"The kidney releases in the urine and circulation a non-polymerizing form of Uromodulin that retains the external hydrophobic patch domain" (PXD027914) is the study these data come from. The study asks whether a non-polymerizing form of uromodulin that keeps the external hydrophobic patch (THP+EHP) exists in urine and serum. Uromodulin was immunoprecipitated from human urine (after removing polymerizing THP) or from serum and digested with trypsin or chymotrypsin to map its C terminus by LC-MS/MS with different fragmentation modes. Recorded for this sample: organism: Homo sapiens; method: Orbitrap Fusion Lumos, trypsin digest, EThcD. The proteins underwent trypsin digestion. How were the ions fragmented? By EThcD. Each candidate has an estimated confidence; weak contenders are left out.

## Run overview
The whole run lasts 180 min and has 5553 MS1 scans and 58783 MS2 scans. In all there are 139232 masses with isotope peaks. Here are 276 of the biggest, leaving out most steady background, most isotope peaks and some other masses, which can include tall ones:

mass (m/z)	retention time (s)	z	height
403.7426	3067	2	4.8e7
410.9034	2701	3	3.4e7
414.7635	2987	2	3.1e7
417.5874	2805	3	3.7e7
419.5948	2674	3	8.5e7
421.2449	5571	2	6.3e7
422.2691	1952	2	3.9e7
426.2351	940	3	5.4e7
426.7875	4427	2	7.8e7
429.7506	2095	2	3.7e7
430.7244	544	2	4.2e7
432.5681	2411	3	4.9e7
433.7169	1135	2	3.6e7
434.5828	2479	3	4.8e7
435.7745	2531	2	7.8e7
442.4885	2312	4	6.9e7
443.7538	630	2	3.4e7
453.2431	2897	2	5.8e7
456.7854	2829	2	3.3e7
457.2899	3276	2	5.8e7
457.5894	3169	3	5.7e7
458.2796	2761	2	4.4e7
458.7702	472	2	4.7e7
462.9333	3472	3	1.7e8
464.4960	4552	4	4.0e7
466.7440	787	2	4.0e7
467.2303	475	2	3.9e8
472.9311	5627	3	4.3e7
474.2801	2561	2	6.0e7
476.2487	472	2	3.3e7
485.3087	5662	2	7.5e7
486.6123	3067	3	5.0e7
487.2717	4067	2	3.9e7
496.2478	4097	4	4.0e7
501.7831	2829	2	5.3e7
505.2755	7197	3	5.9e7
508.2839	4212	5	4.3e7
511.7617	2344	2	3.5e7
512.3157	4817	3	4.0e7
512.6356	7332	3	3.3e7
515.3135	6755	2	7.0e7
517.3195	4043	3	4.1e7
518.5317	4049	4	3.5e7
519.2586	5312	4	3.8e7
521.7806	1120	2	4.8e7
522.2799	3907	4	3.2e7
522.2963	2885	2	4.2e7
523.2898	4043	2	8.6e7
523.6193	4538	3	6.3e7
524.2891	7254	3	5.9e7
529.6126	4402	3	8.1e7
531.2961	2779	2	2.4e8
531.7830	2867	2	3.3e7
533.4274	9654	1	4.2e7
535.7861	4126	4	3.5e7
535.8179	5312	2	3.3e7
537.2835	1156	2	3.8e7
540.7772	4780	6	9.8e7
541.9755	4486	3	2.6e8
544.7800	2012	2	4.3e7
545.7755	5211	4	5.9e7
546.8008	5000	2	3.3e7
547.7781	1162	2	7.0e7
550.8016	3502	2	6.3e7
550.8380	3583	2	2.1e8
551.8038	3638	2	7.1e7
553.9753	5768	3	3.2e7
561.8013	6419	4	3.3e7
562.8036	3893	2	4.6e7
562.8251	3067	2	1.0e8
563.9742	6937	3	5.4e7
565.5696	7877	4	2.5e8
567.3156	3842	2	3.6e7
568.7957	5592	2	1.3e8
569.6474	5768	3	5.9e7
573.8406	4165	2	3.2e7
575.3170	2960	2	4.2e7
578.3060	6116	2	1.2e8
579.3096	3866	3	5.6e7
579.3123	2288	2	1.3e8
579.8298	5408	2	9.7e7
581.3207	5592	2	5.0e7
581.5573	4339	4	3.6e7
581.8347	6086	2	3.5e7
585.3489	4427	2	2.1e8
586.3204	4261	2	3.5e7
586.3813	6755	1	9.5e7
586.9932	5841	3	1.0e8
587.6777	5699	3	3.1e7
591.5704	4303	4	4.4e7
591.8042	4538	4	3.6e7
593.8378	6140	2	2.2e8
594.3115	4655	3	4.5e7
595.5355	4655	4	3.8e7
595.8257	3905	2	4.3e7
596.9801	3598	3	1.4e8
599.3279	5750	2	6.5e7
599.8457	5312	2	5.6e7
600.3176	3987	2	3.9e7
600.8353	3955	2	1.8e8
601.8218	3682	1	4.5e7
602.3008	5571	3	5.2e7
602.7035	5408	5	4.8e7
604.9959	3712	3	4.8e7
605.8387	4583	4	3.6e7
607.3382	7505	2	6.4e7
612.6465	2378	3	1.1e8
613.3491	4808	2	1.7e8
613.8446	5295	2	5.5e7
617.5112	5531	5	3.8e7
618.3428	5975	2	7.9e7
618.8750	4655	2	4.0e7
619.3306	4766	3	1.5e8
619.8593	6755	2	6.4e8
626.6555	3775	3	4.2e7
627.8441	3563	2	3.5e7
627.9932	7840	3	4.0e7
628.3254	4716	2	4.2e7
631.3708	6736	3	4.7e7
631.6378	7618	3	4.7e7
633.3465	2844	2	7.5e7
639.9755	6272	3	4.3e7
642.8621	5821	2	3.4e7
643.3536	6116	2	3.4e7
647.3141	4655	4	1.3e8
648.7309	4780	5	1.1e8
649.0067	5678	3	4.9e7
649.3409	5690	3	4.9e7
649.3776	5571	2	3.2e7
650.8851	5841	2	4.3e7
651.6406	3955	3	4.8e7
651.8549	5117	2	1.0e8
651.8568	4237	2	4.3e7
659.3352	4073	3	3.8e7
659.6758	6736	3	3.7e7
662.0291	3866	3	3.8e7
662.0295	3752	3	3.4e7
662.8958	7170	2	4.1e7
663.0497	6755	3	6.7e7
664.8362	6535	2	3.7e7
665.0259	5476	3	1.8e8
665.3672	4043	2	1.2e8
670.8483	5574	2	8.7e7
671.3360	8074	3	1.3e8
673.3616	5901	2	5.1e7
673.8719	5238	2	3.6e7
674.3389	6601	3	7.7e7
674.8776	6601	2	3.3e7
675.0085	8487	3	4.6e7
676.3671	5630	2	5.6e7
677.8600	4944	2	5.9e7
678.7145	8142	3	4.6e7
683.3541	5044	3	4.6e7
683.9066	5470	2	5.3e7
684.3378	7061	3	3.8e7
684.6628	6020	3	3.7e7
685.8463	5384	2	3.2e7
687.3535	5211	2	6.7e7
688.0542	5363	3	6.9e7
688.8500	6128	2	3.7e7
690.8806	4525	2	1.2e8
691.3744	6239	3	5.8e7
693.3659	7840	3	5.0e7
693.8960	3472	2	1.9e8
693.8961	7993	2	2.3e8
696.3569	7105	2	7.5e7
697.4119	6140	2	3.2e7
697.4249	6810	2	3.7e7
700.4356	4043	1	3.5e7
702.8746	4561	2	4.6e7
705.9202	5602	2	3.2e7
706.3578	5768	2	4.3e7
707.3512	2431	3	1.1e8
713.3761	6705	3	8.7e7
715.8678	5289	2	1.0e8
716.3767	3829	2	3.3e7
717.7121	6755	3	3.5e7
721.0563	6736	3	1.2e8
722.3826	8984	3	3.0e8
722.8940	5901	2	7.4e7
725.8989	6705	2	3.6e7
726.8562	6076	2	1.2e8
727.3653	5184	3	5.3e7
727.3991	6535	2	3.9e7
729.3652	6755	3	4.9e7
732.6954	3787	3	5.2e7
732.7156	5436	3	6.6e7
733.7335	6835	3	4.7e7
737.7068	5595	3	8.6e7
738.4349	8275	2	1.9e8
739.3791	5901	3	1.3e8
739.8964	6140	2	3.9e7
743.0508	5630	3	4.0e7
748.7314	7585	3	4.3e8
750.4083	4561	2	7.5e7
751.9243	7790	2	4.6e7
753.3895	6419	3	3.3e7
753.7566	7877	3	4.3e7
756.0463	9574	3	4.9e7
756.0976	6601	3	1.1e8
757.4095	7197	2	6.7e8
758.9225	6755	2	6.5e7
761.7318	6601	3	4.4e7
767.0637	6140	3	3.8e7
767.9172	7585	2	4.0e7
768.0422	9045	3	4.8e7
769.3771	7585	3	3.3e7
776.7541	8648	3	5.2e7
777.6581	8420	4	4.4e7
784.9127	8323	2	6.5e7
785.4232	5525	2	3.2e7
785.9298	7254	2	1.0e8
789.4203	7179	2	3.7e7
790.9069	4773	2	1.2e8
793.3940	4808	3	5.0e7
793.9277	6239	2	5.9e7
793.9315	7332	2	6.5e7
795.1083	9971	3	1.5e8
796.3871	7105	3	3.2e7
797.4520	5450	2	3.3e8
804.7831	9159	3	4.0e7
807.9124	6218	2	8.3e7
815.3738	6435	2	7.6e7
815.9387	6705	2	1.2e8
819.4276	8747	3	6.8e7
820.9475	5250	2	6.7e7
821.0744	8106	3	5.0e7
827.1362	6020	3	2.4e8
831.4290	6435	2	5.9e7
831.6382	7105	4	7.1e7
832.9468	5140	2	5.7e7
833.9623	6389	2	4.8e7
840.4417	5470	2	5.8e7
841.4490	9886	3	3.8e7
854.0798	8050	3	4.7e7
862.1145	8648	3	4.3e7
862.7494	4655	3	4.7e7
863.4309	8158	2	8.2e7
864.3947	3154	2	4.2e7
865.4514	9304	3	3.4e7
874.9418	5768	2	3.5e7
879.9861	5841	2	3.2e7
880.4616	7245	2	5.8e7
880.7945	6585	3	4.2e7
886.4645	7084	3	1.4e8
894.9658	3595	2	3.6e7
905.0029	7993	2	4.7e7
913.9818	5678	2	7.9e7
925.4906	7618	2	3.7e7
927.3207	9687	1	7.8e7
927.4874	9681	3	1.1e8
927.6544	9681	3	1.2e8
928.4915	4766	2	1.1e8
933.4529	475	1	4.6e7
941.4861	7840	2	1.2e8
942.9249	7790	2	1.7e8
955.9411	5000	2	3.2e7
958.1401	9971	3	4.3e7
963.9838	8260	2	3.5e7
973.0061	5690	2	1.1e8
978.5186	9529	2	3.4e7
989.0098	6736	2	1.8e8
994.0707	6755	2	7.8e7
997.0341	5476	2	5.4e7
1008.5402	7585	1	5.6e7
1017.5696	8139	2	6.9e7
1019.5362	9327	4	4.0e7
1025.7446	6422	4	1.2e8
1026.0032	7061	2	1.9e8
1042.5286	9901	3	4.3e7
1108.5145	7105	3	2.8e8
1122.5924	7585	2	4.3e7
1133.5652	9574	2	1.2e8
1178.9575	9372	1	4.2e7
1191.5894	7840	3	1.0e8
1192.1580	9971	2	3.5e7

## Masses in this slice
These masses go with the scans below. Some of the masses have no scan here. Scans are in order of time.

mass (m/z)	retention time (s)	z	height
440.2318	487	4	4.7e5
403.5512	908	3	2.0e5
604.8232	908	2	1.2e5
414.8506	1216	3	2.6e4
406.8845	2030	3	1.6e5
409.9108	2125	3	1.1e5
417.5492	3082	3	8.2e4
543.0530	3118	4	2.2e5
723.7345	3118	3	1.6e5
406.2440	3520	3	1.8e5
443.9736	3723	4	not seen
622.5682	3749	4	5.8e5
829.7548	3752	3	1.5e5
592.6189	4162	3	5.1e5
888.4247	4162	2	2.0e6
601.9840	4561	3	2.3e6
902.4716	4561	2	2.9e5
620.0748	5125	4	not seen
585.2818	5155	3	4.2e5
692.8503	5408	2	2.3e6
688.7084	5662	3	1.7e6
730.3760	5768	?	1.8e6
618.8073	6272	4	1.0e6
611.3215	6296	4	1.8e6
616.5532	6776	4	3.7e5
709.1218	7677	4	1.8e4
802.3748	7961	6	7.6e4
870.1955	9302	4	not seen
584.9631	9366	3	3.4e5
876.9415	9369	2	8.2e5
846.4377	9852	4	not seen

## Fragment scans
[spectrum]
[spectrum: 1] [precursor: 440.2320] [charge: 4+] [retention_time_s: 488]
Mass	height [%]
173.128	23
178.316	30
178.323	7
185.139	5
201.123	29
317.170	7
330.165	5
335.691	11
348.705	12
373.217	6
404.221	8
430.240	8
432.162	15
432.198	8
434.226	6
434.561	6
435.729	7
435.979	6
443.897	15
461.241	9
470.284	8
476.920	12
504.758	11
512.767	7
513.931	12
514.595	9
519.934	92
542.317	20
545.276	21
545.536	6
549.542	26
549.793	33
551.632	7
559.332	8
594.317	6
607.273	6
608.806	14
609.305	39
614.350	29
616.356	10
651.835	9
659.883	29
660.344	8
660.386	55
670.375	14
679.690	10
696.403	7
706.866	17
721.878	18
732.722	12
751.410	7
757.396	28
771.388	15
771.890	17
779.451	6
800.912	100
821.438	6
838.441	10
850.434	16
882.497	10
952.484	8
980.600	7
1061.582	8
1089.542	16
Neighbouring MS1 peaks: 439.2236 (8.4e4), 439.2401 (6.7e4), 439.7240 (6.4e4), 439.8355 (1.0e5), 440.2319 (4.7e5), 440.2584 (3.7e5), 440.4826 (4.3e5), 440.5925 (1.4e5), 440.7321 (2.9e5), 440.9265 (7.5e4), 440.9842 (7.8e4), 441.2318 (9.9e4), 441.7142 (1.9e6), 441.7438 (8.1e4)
Candidate peptides:
1) SLEVPAHSNHAGKPASR | almost certain
Ion assignments:
  430.24 y4
  512.77 y10++
  443.90 y13+++
  476.92 y14+++
  519.93 y15+++
  317.17 z3
  542.32 z5
  670.38 z7
  335.69 z7++
  404.22 z8++
  461.24 z9++
  504.76 z10++
  608.81 z12++
  706.87 z14++
  771.39 z15++
  514.60 z15+++
  201.12 b2
  330.17 b3
  614.35 c6
  751.41 c7
  838.44 c8
  952.48 c9
  1089.54 c10
  545.28 c10++
  609.31 c12++
  721.88 c14++
  757.40 c15++
  800.91 c16++
  173.13 a2
  435.73 parent-H2O++++
  435.98 parent-NH3++++
  771.89 z15++ 13C

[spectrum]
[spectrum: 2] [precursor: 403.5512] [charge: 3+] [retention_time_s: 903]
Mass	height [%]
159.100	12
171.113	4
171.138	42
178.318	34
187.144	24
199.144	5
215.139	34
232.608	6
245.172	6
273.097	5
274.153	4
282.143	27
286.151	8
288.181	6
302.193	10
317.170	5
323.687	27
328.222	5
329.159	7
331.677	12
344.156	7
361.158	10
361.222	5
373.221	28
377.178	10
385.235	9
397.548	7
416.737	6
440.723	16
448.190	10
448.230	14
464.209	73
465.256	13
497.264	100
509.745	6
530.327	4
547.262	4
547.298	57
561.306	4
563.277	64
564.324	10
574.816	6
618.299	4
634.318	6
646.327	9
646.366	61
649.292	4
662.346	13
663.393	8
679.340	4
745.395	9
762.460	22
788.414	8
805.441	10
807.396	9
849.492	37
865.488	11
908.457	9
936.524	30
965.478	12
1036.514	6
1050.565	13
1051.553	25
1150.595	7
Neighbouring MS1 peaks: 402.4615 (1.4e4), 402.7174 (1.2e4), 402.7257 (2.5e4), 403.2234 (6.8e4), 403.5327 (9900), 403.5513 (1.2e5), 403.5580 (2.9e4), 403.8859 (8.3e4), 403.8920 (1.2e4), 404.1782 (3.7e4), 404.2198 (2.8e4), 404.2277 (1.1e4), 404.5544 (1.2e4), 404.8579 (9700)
Candidate peptides:
1) RAGYVVVSSDR | almost certain
Ion assignments:
  377.18 y3
  464.21 y4
  232.61 y4++
  563.28 y5
  282.14 y5++
  662.35 y6
  331.68 y6++
  159.10 z1
  361.16 z3
  448.19 z4
  547.26 z5
  646.33 z6
  745.40 z7
  908.46 z8
  965.48 z9
  1036.51 z10
  448.23 b4
  547.30 b5
  274.15 b5++
  646.37 b6
  323.69 b6++
  373.22 b7++
  416.74 b8++
  245.17 c2
  302.19 c3
  465.26 c4
  564.32 c5
  663.39 c6
  762.46 c7
  849.49 c8
  936.52 c9
  1051.55 c10
  397.55 parent-H2O+++
  199.14 VV internal

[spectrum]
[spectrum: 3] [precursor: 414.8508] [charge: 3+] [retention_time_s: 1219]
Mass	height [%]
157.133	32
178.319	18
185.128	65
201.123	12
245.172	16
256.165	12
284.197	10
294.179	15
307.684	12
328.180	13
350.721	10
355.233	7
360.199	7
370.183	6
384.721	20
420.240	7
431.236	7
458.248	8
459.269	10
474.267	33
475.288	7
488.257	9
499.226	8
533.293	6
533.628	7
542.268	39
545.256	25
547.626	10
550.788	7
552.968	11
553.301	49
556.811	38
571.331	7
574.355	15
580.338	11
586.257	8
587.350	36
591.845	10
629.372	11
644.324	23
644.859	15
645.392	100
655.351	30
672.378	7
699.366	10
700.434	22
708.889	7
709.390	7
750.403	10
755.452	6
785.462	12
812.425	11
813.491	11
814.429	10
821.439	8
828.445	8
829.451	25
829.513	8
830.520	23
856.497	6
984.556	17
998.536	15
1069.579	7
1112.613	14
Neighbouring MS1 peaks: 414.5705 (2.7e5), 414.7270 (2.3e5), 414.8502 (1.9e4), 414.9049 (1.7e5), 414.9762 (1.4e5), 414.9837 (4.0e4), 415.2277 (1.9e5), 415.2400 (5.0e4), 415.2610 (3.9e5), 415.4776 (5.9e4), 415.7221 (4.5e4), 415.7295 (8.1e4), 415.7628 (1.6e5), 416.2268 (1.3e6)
Candidate peptides: none found
Several fragments fit a peptide of similar m/z: RADAGAILAQQK (3+, m/z 414.57): y4 474.27, b6 542.27, y5 587.35, b7 655.35, y6 700.43

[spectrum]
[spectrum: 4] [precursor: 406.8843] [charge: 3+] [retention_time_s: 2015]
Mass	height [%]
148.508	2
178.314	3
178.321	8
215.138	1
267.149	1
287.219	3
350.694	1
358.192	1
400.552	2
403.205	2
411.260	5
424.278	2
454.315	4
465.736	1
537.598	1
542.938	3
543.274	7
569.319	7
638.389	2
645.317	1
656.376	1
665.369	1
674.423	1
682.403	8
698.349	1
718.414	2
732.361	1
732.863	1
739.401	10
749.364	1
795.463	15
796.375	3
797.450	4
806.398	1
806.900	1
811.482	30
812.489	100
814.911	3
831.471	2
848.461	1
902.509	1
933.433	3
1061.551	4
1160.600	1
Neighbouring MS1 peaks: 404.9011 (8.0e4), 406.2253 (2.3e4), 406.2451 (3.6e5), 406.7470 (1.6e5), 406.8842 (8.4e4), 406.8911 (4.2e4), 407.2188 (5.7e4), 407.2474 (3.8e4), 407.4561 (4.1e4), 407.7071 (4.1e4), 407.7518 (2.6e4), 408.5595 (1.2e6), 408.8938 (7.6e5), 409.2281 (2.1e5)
Candidate peptides:
1) LRHFFEVDR | highly likely
Ion assignments:
  796.38 z6
  933.43 z7
  287.22 c2
  424.28 c3
  718.41 c5
  1061.55 c8

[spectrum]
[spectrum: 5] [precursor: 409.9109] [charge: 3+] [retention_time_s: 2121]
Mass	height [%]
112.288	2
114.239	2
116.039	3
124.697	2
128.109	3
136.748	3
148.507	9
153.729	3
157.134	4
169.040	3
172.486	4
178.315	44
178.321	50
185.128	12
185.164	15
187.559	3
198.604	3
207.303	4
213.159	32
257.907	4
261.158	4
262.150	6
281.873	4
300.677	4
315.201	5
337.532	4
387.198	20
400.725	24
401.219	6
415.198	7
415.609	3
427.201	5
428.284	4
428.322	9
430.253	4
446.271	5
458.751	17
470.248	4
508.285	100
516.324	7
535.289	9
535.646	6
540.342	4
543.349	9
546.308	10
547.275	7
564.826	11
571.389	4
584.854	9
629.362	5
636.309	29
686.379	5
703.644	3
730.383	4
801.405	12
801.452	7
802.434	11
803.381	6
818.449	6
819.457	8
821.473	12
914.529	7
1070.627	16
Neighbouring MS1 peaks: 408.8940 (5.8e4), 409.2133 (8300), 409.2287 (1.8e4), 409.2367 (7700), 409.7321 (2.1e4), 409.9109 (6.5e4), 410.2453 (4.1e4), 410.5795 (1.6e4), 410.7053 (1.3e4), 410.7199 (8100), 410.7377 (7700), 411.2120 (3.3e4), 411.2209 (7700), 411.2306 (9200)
Candidate peptides:
1) VLVVDGGGSLRR | almost certain
Ion assignments:
  458.75 y9++
  508.29 y10++
  564.83 y11++
  315.20 z2
  428.28 z3
  629.36 z6
  686.38 z7
  801.41 z8
  213.16 b2
  428.32 c4
  543.35 c5
  801.45 c9
  914.53 c10
  1070.63 c11
  516.32 z4+H
  185.16 a2

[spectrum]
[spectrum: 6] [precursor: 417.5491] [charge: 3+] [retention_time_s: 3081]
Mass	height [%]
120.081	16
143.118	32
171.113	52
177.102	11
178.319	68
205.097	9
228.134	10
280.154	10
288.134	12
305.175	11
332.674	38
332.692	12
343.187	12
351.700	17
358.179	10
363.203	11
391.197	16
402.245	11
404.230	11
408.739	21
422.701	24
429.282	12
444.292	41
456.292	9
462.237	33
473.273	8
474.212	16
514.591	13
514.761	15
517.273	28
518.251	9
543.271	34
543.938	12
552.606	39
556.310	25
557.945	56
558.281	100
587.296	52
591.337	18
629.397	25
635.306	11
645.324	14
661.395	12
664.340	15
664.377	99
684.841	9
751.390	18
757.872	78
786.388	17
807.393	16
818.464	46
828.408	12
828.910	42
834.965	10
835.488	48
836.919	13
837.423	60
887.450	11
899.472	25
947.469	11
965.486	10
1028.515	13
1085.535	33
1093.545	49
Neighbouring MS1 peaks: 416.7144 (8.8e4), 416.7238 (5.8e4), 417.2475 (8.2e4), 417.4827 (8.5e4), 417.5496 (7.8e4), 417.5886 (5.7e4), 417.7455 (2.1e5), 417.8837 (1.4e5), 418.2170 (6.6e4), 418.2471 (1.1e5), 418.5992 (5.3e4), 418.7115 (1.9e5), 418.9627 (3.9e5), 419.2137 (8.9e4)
Candidate peptides:
1) RMEGIFDVQR | almost certain
Ion assignments:
  402.25 y3
  517.27 y4
  664.34 y5
  332.67 y5++
  947.47 z8
  474.21 b4
  587.30 b5
  305.18 c2
  751.39 c6
  965.49 c8
  1093.55 c9
  120.08 imm. F

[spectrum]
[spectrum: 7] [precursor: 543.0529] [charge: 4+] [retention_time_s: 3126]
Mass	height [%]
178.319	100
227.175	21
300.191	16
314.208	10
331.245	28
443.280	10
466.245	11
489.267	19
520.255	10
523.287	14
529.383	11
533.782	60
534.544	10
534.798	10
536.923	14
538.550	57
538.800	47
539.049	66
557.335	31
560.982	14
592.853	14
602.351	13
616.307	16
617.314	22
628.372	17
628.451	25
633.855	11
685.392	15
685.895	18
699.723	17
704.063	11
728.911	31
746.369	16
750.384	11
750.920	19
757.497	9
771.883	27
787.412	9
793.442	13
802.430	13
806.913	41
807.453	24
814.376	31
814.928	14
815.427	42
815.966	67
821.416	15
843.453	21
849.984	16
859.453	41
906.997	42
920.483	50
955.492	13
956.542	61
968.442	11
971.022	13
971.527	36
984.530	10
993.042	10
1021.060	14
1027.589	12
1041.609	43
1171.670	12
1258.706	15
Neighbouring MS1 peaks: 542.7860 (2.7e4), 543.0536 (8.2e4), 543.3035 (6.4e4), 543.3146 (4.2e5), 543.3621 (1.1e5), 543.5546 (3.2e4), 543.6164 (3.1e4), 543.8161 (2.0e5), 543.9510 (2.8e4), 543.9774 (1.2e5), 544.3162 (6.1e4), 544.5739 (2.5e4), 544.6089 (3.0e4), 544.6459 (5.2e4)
Candidate peptides:
1) GKKVVVEQLDAANSQIDQVK | almost certain
Ion assignments:
  489.27 y4
  602.35 y5
  466.25 y8++
  771.88 z14++
  821.42 z15++
  920.48 z17++
  984.53 z18++
  523.29 b15+++
  560.98 b16+++
  331.25 c3
  529.38 c5
  628.45 c6
  757.50 c7
  443.28 c8++
  557.34 c10++
  592.85 c11++
  628.37 c12++
  685.39 c13++
  728.91 c14++
  907.00 c17++
  971.02 c18++
  802.43 z7+H
  538.55 parent-H2O++++
  538.80 parent-NH3++++
  539.05 parent-NH3++++ 13C
  685.90 c13++ 13C

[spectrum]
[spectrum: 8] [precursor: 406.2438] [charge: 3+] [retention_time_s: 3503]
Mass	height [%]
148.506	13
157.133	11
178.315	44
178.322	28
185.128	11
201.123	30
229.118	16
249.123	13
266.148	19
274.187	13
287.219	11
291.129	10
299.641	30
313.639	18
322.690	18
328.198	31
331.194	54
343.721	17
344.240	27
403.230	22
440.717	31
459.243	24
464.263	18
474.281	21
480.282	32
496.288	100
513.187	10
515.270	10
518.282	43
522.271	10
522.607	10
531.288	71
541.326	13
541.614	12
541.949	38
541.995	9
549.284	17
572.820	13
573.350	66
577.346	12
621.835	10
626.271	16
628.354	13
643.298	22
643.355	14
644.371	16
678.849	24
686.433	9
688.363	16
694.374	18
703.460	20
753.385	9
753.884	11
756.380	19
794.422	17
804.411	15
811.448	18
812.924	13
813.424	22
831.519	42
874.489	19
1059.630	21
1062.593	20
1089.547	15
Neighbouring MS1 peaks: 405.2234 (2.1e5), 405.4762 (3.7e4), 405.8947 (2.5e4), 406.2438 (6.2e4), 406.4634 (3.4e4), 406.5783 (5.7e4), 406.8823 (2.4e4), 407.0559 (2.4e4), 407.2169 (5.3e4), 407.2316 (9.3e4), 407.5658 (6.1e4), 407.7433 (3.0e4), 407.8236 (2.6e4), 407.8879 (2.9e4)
Candidate peptides:
1) RIGFVLQEVR | almost certain
Ion assignments:
  274.19 y2
  403.23 y3
  531.29 y4
  266.15 y4++
  644.37 y5
  322.69 y5++
  515.27 z4
  628.35 z5
  874.49 z7
  474.28 b4
  573.35 b5
  686.43 b6
  343.72 b6++
  287.22 c2
  344.24 c3
  703.46 c6
  831.52 c7
  1059.63 c9

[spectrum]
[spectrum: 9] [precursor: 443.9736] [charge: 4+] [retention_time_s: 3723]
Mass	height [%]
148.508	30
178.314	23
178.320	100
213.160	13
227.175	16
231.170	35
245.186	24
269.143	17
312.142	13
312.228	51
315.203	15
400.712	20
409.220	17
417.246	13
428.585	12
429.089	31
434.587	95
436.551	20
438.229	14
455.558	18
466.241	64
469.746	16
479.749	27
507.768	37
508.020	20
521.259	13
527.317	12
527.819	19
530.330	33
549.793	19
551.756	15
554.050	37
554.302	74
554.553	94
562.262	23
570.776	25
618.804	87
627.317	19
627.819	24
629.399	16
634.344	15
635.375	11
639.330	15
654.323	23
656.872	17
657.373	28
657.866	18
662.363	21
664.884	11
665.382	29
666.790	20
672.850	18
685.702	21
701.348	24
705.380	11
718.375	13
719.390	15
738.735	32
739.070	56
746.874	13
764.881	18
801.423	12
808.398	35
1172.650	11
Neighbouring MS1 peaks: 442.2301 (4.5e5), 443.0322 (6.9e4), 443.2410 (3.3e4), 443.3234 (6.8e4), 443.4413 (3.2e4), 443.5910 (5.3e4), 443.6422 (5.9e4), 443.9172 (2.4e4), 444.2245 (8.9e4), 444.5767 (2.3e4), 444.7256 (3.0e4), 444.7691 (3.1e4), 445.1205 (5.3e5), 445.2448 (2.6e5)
Candidate peptides:
1) HGAYLIEHSDLAGFSR | almost certain
Ion assignments:
  409.22 y3
  466.24 y4
  269.14 y5++
  672.85 y12++
  521.26 z5
  634.34 z6
  551.76 z10++
  562.26 b10++
  618.80 b11++
  654.32 b12++
  436.55 b12+++
  455.56 b13+++
  801.42 c7
  469.75 c8++
  570.78 c10++
  627.32 c11++
  764.88 c14++
  808.40 c15++
  627.82 c11++ 13C

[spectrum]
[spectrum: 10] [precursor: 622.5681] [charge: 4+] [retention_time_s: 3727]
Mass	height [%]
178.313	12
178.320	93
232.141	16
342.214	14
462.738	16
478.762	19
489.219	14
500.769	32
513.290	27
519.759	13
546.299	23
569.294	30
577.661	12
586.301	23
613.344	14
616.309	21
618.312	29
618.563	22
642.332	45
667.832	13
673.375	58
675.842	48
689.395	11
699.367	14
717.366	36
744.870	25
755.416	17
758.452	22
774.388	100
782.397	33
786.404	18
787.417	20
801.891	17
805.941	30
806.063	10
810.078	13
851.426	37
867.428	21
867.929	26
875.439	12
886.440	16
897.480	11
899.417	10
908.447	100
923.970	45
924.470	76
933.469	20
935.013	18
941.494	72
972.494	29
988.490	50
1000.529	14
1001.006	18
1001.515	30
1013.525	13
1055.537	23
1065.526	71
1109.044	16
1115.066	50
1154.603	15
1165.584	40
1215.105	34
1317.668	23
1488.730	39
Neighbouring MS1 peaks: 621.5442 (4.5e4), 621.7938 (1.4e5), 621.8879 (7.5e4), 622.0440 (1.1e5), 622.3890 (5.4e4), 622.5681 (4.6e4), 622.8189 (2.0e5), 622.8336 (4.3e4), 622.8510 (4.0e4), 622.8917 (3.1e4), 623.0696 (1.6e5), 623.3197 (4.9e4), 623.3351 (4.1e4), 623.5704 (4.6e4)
Candidate peptides:
1) NQRPELWNVYNGNVNKGESIR | almost certain
Ion assignments:
  689.40 y6
  675.84 y12++
  782.40 y14++
  875.44 y15++
  673.38 z6
  787.42 z7
  1000.53 z9
  500.77 z9++
  586.30 z11++
  667.83 z12++
  717.37 z13++
  774.39 z14++
  867.43 z15++
  923.97 z16++
  616.31 z16+++
  988.49 z17++
  1115.07 z19++
  786.40 z20+++
  924.47 b7
  462.74 b7++
  519.76 b8++
  569.29 b9++
  513.29 c4
  642.33 c5
  755.42 c6
  941.49 c7
  1055.54 c8
  1154.60 c9
  1317.67 c10
  1488.73 c12
  744.87 c12++
  801.89 c13++
  851.43 c14++
  908.45 c15++
  972.49 c16++
  1001.01 c17++
  1065.53 c18++
  1109.04 c19++
  1165.58 c20++
  618.31 parent-NH3++++
  342.21 VNK internal
  618.56 parent-NH3++++ 13C
  867.93 z15++ 13C
  1001.52 c17++ 13C
Likely co-fragmented peptide: DNASVIVGSVAGR (2+, m/z 622.83): y2 232.14, y6 546.30, b7 699.37, y8 758.45, b11 1013.53

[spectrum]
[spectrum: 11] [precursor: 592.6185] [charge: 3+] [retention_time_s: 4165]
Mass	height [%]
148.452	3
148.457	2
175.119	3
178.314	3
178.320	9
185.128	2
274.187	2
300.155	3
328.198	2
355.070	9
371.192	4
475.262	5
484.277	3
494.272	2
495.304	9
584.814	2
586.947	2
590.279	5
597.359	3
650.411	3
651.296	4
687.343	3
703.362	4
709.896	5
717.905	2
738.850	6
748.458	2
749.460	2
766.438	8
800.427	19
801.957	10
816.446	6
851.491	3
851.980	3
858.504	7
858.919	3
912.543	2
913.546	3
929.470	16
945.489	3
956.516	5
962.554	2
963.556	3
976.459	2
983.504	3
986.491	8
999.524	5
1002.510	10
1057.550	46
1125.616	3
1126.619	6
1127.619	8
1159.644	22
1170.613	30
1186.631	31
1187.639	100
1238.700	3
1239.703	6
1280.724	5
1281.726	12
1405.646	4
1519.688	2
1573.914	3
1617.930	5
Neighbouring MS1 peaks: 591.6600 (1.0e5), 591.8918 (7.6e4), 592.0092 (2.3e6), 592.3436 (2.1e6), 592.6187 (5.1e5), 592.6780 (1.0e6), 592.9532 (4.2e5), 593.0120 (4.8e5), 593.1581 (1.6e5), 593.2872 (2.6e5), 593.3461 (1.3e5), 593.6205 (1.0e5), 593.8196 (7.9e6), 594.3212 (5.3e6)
Candidate peptides:
1) DAIADSGLSEDQVSNVR | highly likely
Ion assignments:
  175.12 y1
  274.19 y2
  475.26 y4
  1405.65 y13
  738.85 y14++
  300.16 b3
  371.19 b4
  590.28 c6
  976.46 c10
  1519.69 c15
  586.95 parent-NH3+++

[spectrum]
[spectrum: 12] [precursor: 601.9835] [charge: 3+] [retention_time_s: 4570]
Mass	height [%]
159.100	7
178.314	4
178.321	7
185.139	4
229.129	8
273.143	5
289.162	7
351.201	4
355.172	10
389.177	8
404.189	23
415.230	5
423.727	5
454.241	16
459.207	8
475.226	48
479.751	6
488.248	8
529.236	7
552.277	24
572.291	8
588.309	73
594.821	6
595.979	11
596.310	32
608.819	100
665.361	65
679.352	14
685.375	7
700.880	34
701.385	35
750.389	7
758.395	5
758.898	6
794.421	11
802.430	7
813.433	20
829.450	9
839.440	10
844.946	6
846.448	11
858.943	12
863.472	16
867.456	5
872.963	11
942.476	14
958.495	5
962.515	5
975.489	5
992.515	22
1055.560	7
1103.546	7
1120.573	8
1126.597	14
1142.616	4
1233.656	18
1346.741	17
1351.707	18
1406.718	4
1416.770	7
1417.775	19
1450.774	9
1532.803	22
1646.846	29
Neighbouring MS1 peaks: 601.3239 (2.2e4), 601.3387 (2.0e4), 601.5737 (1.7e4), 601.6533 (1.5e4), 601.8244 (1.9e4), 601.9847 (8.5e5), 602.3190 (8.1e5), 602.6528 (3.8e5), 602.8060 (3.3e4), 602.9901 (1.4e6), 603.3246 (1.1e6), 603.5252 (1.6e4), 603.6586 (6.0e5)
Candidate peptides:
1) AEHVQPAIEQILADNR | almost certain
Ion assignments:
  289.16 y2
  404.19 y3
  475.23 y4
  588.31 y5
  351.20 y6++
  829.45 y7
  415.23 y7++
  958.50 y8
  479.75 y8++
  1142.62 y10
  802.43 y14++
  159.10 z1
  273.14 z2
  459.21 z4
  572.29 z5
  685.38 z6
  813.43 z7
  942.48 z8
  1055.56 z9
  1126.60 z10
  1351.71 z12
  1450.77 z13
  794.42 z14++
  858.94 z15++
  846.45 b8
  423.73 b8++
  975.49 b9
  488.25 b9++
  1103.55 b10
  552.28 b10++
  608.82 b11++
  665.36 b12++
  700.88 b13++
  758.40 b14++
  355.17 c3
  454.24 c4
  679.35 c6
  750.39 c7
  863.47 c8
  992.52 c9
  1120.57 c10
  1233.66 c11
  1346.74 c12
  1417.78 c13
  1532.80 c14
  1646.85 c15
  389.18 z3+H
  1416.77 c13-H
  595.98 parent-H2O+++
  596.31 parent-NH3+++
  701.39 b13++ 13C
  758.90 b14++ 13C

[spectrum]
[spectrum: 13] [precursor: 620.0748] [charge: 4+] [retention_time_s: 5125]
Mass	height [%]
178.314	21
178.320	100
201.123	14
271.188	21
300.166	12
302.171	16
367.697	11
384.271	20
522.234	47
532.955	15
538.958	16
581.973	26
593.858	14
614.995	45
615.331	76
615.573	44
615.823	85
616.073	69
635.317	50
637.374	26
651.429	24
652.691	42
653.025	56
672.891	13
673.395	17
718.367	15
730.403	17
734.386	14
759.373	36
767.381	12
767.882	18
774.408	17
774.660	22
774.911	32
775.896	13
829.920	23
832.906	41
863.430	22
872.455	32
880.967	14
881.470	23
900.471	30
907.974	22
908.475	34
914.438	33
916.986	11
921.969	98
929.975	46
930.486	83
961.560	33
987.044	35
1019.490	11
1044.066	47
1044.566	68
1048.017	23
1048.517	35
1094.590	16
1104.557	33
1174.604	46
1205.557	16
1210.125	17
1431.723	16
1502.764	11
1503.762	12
Candidate peptides:
1) RPLLPGYFKPSADTAEVLNTC[+57.0215]K | almost certain
Ion assignments:
  522.23 y4
  635.32 y5
  734.39 y6
  367.70 y6++
  863.43 y7
  767.38 y14++
  718.37 z6
  1019.49 z9
  1205.56 z11
  759.37 z14++
  832.91 z15++
  914.44 z16++
  1048.02 z19++
  1104.56 z20++
  538.96 b15+++
  872.46 b16++
  581.97 b16+++
  615.00 b17+++
  652.69 b18+++
  271.19 c2
  384.27 c3
  651.43 c6
  961.56 c8
  593.86 c10++
  637.37 c11++
  672.89 c12++
  730.40 c13++
  880.97 c16++
  987.04 c18++
  1044.07 c19++
  1094.59 c20++
  1174.60 c21++
  615.57 parent-H2O++++
  615.82 parent-NH3++++
  615.33 b17+++ 13C
  616.07 parent-NH3++++ 13C
  653.03 b18+++ 13C
  673.40 c12++ 13C
  767.88 y14++ 13C
  881.47 c16++ 13C
  1044.57 c19++ 13C
  1048.52 z19++ 13C

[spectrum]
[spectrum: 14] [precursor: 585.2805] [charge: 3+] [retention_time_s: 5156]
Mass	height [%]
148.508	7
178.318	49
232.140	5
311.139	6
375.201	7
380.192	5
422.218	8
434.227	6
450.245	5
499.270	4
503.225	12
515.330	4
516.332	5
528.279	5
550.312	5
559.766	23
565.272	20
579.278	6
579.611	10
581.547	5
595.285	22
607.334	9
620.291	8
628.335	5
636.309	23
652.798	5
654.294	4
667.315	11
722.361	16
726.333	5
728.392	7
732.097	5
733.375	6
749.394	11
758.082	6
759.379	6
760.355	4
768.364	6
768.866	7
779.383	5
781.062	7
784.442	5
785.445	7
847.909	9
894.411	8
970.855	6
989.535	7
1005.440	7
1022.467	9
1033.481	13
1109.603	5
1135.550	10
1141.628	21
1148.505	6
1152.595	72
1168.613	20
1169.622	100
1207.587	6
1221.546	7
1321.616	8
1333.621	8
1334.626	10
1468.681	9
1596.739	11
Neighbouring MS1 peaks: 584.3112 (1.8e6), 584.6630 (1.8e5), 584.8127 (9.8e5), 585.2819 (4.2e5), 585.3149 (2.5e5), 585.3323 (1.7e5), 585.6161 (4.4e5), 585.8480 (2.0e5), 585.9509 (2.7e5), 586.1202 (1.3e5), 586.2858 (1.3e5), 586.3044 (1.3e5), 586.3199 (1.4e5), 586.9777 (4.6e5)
Candidate peptides:
1) AFWKGDDGQLADFAGR | almost certain
Ion assignments:
  232.14 y2
  450.25 y4
  565.27 y5
  636.31 y6
  749.39 y7
  375.20 y7++
  1221.55 y12
  768.36 y14++
  434.23 z4
  620.29 z6
  733.38 z7
  1033.48 z10
  1148.51 z11
  1333.62 z13
  667.32 z13++
  760.36 z14++
  1005.44 b9
  503.23 b9++
  559.77 b10++
  595.29 b11++
  652.80 b12++
  726.33 b13++
  422.22 c3
  550.31 c4
  607.33 c5
  722.36 c6
  894.41 c8
  1022.47 c9
  1135.55 c10
  1321.62 c12
  1468.68 c13
  1596.74 c15
  1334.63 z13+H
  579.28 parent-H2O+++
  579.61 parent-H2O+++ 13C
  768.87 y14++ 13C

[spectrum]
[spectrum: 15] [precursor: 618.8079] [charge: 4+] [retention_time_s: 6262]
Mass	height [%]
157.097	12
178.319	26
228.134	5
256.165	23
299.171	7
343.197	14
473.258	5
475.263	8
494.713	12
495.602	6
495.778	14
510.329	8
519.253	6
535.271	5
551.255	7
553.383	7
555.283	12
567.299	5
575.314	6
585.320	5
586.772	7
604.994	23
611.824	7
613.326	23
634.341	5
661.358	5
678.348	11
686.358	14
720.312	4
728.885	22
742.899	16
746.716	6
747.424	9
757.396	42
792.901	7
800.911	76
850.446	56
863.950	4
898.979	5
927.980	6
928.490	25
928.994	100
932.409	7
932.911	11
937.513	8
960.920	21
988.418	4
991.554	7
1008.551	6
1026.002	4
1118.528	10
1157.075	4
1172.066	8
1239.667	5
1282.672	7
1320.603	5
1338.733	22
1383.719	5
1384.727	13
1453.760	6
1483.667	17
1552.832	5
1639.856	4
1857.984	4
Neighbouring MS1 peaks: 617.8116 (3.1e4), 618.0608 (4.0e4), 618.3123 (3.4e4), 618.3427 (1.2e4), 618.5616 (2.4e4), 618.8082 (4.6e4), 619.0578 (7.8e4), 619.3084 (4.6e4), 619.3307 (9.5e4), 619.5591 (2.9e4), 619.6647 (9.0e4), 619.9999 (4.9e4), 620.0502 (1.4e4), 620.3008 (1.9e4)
Candidate peptides:
1) YLEHC[+57.0215]DAVLAMYHDQGLPVLK | almost certain
Ion assignments:
  585.32 y10++
  686.36 y12++
  742.90 y13++
  495.60 y13+++
  553.38 z5
  495.78 z9++
  678.35 z12++
  1026.00 z18++
  988.42 b8
  494.71 b8++
  551.26 b9++
  586.77 b10++
  720.31 c5
  1118.53 c9
  1320.60 c11
  1483.67 c12
  932.41 c15++
  960.92 c16++
  1172.07 c20++
  991.55 z9+H
  299.17 QGL internal
  932.91 c15++ 13C

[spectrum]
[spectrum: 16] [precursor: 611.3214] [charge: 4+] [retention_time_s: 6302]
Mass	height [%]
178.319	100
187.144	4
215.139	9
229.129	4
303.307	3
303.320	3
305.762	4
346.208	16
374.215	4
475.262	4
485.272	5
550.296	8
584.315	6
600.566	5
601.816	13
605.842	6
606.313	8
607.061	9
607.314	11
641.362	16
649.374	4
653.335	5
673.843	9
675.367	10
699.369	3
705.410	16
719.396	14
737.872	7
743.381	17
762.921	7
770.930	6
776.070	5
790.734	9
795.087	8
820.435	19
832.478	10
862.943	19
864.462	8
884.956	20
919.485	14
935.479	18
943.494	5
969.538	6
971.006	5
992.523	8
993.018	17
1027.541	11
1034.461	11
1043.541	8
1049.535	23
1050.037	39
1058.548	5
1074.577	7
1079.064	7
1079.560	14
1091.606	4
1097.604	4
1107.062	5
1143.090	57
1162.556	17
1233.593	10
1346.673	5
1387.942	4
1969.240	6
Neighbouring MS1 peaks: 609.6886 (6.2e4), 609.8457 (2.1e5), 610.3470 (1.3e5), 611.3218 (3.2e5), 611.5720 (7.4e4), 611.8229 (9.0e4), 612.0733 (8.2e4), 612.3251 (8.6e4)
Candidate peptides:
1) TLNDLTEDDKALAGHILFTAQR | almost certain
Ion assignments:
  374.22 y3
  475.26 y4
  649.37 y12++
  770.93 y14++
  943.49 y17++
  743.38 y20+++
  606.31 z5
  719.40 z6
  832.48 z7
  969.54 z8
  485.27 z8++
  1097.60 z10
  605.84 z11++
  641.36 z12++
  705.41 z13++
  762.92 z14++
  820.44 z15++
  884.96 z16++
  935.48 z17++
  1049.54 z19++
  215.14 b2
  346.21 c3
  675.37 c6
  1034.46 c9
  1162.56 c10
  1233.59 c11
  1346.67 c12
  673.84 c12++
  737.87 c14++
  862.94 c16++
  919.49 c17++
  993.02 c18++
  1043.54 c19++
  1079.06 c20++
  1143.09 c21++
  229.13 y4-H2O++
  187.14 a2
  607.06 parent-NH3++++
  607.31 parent-NH3++++ 13C
  1050.04 z19++ 13C
  1079.56 c20++ 13C

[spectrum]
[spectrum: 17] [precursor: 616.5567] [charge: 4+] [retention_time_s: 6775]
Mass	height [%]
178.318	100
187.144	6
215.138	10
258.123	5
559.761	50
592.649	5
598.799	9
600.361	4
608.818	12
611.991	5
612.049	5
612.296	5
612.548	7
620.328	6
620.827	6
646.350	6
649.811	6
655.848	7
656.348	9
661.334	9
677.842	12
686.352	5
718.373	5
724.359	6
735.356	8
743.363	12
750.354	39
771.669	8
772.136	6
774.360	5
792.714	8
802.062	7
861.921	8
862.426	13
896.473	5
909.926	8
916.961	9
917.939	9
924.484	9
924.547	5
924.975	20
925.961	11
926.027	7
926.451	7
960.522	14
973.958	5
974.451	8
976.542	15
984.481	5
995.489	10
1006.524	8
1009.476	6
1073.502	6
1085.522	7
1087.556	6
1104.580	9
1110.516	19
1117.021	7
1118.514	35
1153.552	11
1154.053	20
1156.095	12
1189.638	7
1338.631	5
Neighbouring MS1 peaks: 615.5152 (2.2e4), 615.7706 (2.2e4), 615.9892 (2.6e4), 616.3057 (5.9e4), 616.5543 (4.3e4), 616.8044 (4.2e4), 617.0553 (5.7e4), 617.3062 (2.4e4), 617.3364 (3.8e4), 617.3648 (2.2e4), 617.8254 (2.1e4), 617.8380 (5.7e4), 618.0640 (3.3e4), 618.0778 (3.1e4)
Candidate peptides:
1) TISQAQYWDDLDIRFPMAHR | highly likely
Ion assignments:
  743.36 y12++
  917.94 y14++
  612.30 y14+++
  750.35 y18+++
  620.33 z10++
  677.84 z11++
  735.36 z12++
  909.93 z14++
  973.96 z15++
  1009.48 z16++
  1073.50 z17++
  1117.02 z18++
  215.14 b2
  646.35 c6
  995.49 c8
  1110.52 c9
  1338.63 c11
  861.92 c14++
  1153.55 c19++
  187.14 a2
  612.05 parent-H2O++++
  620.83 z10++ 13C
  862.43 c14++ 13C
  974.45 z15++ 13C
  1154.05 c19++ 13C

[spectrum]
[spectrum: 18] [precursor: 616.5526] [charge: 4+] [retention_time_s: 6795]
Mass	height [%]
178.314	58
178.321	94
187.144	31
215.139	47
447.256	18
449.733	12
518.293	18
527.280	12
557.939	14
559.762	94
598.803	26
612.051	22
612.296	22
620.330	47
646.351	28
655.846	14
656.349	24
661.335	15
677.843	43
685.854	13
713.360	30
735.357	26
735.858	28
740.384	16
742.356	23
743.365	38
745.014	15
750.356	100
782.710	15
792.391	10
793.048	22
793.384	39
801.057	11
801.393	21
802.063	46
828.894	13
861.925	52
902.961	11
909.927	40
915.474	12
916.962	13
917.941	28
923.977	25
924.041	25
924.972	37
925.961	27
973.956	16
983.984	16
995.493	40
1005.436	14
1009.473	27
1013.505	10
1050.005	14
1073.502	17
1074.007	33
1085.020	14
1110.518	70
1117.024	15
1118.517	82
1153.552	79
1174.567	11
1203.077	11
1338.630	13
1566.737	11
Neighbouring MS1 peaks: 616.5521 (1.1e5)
The same precursor as scan 17 and at about the same time. Shared peaks include that scan's z10++, z11++, z12++, z14++, z15++, z16++, z17++ and z18++.
Candidate peptides:
1) TISQAQYWDDLDIRFPMAHR | almost certain
Ion assignments:
  685.85 y11++
  743.37 y12++
  557.94 y13+++
  917.94 y14++
  612.30 y14+++
  750.36 y18+++
  742.36 z6
  449.73 z7++
  620.33 z10++
  677.84 z11++
  735.36 z12++
  909.93 z14++
  973.96 z15++
  1009.47 z16++
  1073.50 z17++
  1117.02 z18++
  745.01 z18+++
  782.71 z19+++
  215.14 b2
  792.39 b7
  447.26 c4
  518.29 c5
  646.35 c6
  995.49 c8
  1110.52 c9
  1338.63 c11
  1566.74 c13
  861.93 c14++
  983.98 c16++
  1085.02 c18++
  1153.55 c19++
  187.14 a2
  612.05 parent-H2O++++
  735.86 z12++ 13C
  1074.01 z17++ 13C

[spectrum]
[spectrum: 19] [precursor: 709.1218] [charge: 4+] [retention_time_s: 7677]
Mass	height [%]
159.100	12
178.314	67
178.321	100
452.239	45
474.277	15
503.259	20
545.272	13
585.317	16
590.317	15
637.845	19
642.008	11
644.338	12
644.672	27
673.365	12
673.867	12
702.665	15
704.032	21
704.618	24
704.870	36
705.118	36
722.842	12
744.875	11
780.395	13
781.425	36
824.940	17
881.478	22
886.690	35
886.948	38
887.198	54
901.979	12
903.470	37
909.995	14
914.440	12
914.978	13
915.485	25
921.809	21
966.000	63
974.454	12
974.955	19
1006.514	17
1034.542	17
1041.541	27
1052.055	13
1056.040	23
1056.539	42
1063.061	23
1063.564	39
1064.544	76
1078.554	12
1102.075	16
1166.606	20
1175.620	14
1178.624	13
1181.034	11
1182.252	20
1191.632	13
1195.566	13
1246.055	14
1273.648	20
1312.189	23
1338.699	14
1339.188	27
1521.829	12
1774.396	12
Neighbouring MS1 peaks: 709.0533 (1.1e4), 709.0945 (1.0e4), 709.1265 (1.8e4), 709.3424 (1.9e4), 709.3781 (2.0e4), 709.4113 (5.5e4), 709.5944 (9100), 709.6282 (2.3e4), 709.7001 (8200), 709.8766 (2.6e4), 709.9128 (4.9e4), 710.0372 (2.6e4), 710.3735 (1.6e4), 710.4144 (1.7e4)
Candidate peptides:
1) GHQVNIGEAVGVIAAQSIGEPGTQLTMR | highly likely
Ion assignments:
  903.47 y8
  452.24 y8++
  545.27 y10++
  744.88 y14++
  780.40 y15++
  914.98 y18++
  159.10 z1
  1056.54 z21++
  1312.19 z26++
  503.26 b10++
  637.85 b13++
  673.37 b14++
  966.00 b20++
  1178.62 c12
  781.43 c16++
  824.94 c17++
  881.48 c18++
  910.00 c19++
  1102.08 c23++
  1338.70 c27++
  1056.04 y21-NH3++
  1078.55 c11-H
  704.62 parent-H2O++++
  704.87 parent-NH3++++
  673.87 b14++ 13C
  705.12 parent-NH3++++ 13C
  915.49 y18++ 13C

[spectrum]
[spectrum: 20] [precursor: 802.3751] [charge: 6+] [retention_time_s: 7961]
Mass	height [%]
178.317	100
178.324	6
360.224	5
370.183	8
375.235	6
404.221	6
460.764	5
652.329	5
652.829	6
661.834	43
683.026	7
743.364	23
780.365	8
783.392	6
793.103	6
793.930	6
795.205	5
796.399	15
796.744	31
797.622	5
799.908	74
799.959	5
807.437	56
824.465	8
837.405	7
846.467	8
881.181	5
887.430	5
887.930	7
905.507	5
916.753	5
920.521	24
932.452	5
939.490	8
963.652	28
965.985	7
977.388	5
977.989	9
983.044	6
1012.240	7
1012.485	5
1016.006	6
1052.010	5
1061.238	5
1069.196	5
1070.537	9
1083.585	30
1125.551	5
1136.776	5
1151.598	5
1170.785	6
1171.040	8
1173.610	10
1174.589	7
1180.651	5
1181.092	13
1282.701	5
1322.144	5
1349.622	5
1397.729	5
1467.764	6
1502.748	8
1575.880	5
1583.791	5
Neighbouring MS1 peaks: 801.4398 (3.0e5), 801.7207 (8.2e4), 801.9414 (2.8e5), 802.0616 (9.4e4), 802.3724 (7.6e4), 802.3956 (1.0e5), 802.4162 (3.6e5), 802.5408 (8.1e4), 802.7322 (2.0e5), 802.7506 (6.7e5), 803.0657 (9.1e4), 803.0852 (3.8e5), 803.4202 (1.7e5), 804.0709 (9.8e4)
Candidate peptides: unidentified

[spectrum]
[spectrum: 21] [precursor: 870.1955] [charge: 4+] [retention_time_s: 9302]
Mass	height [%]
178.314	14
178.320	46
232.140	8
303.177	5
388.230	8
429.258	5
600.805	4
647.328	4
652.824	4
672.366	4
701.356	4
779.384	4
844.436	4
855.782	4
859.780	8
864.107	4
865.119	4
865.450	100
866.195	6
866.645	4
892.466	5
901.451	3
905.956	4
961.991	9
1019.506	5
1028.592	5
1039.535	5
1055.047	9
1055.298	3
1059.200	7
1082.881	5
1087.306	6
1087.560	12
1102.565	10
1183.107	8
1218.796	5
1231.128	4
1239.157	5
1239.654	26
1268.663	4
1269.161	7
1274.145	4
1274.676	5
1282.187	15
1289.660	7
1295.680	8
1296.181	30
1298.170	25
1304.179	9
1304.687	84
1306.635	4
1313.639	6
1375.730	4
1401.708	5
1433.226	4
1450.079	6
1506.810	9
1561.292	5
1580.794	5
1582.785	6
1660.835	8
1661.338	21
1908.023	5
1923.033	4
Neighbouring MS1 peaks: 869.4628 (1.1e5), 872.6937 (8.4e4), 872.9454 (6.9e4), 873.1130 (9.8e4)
Candidate peptides:
1) SPLNWDQLDNLKPQSGGPLLPQMSTLC[+57.0215]IAAGR | highly likely
Ion assignments:
  232.14 y2
  303.18 y3
  647.33 y6
  652.82 y12++
  1401.71 z13
  701.36 z13++
  1582.79 z29++
  1087.56 b20++
  1313.64 c11
  905.96 c16++
  1039.54 c19++
  1274.15 c23++
  1561.29 c28++
  1660.84 c31++
  844.44 y8-NH3
  1661.34 c31++ 13C

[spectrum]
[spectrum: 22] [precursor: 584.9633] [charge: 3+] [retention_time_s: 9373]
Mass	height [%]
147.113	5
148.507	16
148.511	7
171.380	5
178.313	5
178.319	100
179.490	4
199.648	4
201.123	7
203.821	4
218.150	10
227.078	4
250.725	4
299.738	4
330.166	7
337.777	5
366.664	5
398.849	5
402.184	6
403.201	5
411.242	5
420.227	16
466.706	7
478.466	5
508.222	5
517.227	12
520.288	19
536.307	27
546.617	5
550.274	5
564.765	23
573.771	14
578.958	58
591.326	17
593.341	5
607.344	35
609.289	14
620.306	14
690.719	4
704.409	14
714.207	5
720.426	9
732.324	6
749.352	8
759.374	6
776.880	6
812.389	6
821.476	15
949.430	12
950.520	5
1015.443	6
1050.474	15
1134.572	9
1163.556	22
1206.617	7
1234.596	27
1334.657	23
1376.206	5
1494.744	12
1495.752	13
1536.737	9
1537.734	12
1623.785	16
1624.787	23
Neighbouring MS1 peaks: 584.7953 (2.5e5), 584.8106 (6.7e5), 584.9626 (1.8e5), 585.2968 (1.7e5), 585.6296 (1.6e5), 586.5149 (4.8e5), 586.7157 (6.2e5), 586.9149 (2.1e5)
Candidate peptides:
1) ISMAEAEAETIAFLEK | almost certain
Ion assignments:
  147.11 y1
  536.31 y4
  607.34 y5
  720.43 y6
  821.48 y7
  411.24 y7++
  950.52 y8
  776.88 y14++
  520.29 z4
  591.33 z5
  704.41 z6
  1134.57 z10
  1334.66 z12
  1536.74 z14
  812.39 z15++
  201.12 b2
  403.20 b4
  732.32 b7
  218.15 c2
  420.23 c4
  620.31 c6
  749.35 c7
  949.43 c9
  1050.47 c10
  1163.56 c11
  1234.60 c12
  1494.74 c14
  1623.79 c15
  1206.62 z11+H
  1537.73 z14+H
  1015.44 b10-H2O
  578.96 parent-H2O+++
  1495.75 c14 13C
  1624.79 c15 13C

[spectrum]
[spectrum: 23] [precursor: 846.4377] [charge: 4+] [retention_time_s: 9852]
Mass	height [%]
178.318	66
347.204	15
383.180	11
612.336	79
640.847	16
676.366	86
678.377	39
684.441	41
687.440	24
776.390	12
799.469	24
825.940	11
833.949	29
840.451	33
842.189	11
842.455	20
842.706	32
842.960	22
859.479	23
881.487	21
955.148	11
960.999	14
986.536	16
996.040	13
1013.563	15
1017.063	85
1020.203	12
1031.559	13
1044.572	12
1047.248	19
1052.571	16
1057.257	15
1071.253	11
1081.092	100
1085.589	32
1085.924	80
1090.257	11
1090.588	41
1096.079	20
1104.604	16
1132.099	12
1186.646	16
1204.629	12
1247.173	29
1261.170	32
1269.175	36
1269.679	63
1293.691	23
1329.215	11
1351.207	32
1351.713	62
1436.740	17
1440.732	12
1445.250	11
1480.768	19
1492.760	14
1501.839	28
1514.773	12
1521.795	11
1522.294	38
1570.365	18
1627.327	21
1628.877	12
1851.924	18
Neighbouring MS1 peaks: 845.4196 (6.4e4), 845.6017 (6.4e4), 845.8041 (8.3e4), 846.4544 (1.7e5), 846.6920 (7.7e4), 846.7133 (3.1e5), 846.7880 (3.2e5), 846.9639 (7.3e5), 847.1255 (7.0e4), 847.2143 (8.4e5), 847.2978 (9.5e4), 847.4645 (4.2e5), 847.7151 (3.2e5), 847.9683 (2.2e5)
Candidate peptides:
1) EAVEATGATASVIYVPAPFC[+57.0215]KDSILEAAFGGIK | about even
Ion assignments:
  961.00 y18++
  1627.33 y32++
  1204.63 z12
  1492.76 z14
  1269.18 z24++
  842.19 parent-NH3++++
  1269.68 z24++ 13C

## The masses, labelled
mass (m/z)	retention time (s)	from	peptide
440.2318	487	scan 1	SLEVPAHSNHAGKPASR
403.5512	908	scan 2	RAGYVVVSSDR
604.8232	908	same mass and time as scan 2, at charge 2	RAGYVVVSSDR
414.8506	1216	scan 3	unknown
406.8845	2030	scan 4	LRHFFEVDR
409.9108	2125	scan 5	VLVVDGGGSLRR
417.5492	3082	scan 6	RMEGIFDVQR
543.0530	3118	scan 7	GKKVVVEQLDAANSQIDQVK
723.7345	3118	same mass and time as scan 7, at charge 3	GKKVVVEQLDAANSQIDQVK
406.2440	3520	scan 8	RIGFVLQEVR
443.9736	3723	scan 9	HGAYLIEHSDLAGFSR
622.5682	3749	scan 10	NQRPELWNVYNGNVNKGESIR
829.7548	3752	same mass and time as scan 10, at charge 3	NQRPELWNVYNGNVNKGESIR
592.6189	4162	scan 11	DAIADSGLSEDQVSNVR
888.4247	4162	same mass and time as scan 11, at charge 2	DAIADSGLSEDQVSNVR
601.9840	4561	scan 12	AEHVQPAIEQILADNR
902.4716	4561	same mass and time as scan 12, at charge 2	AEHVQPAIEQILADNR
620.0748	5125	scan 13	RPLLPGYFKPSADTAEVLNTC[+57.0215]K
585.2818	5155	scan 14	AFWKGDDGQLADFAGR
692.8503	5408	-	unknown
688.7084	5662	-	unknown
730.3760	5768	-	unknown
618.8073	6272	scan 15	YLEHC[+57.0215]DAVLAMYHDQGLPVLK
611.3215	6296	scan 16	TLNDLTEDDKALAGHILFTAQR
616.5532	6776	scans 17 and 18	TISQAQYWDDLDIRFPMAHR
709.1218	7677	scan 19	GHQVNIGEAVGVIAAQSIGEPGTQLTMR
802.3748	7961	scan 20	unknown
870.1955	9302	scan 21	SPLNWDQLDNLKPQSGGPLLPQMSTLC[+57.0215]IAAGR
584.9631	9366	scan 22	ISMAEAEAETIAFLEK
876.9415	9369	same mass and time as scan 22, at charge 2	ISMAEAEAETIAFLEK
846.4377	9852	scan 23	EAVEATGATASVIYVPAPFC[+57.0215]KDSILEAAFGGIK (uncertain)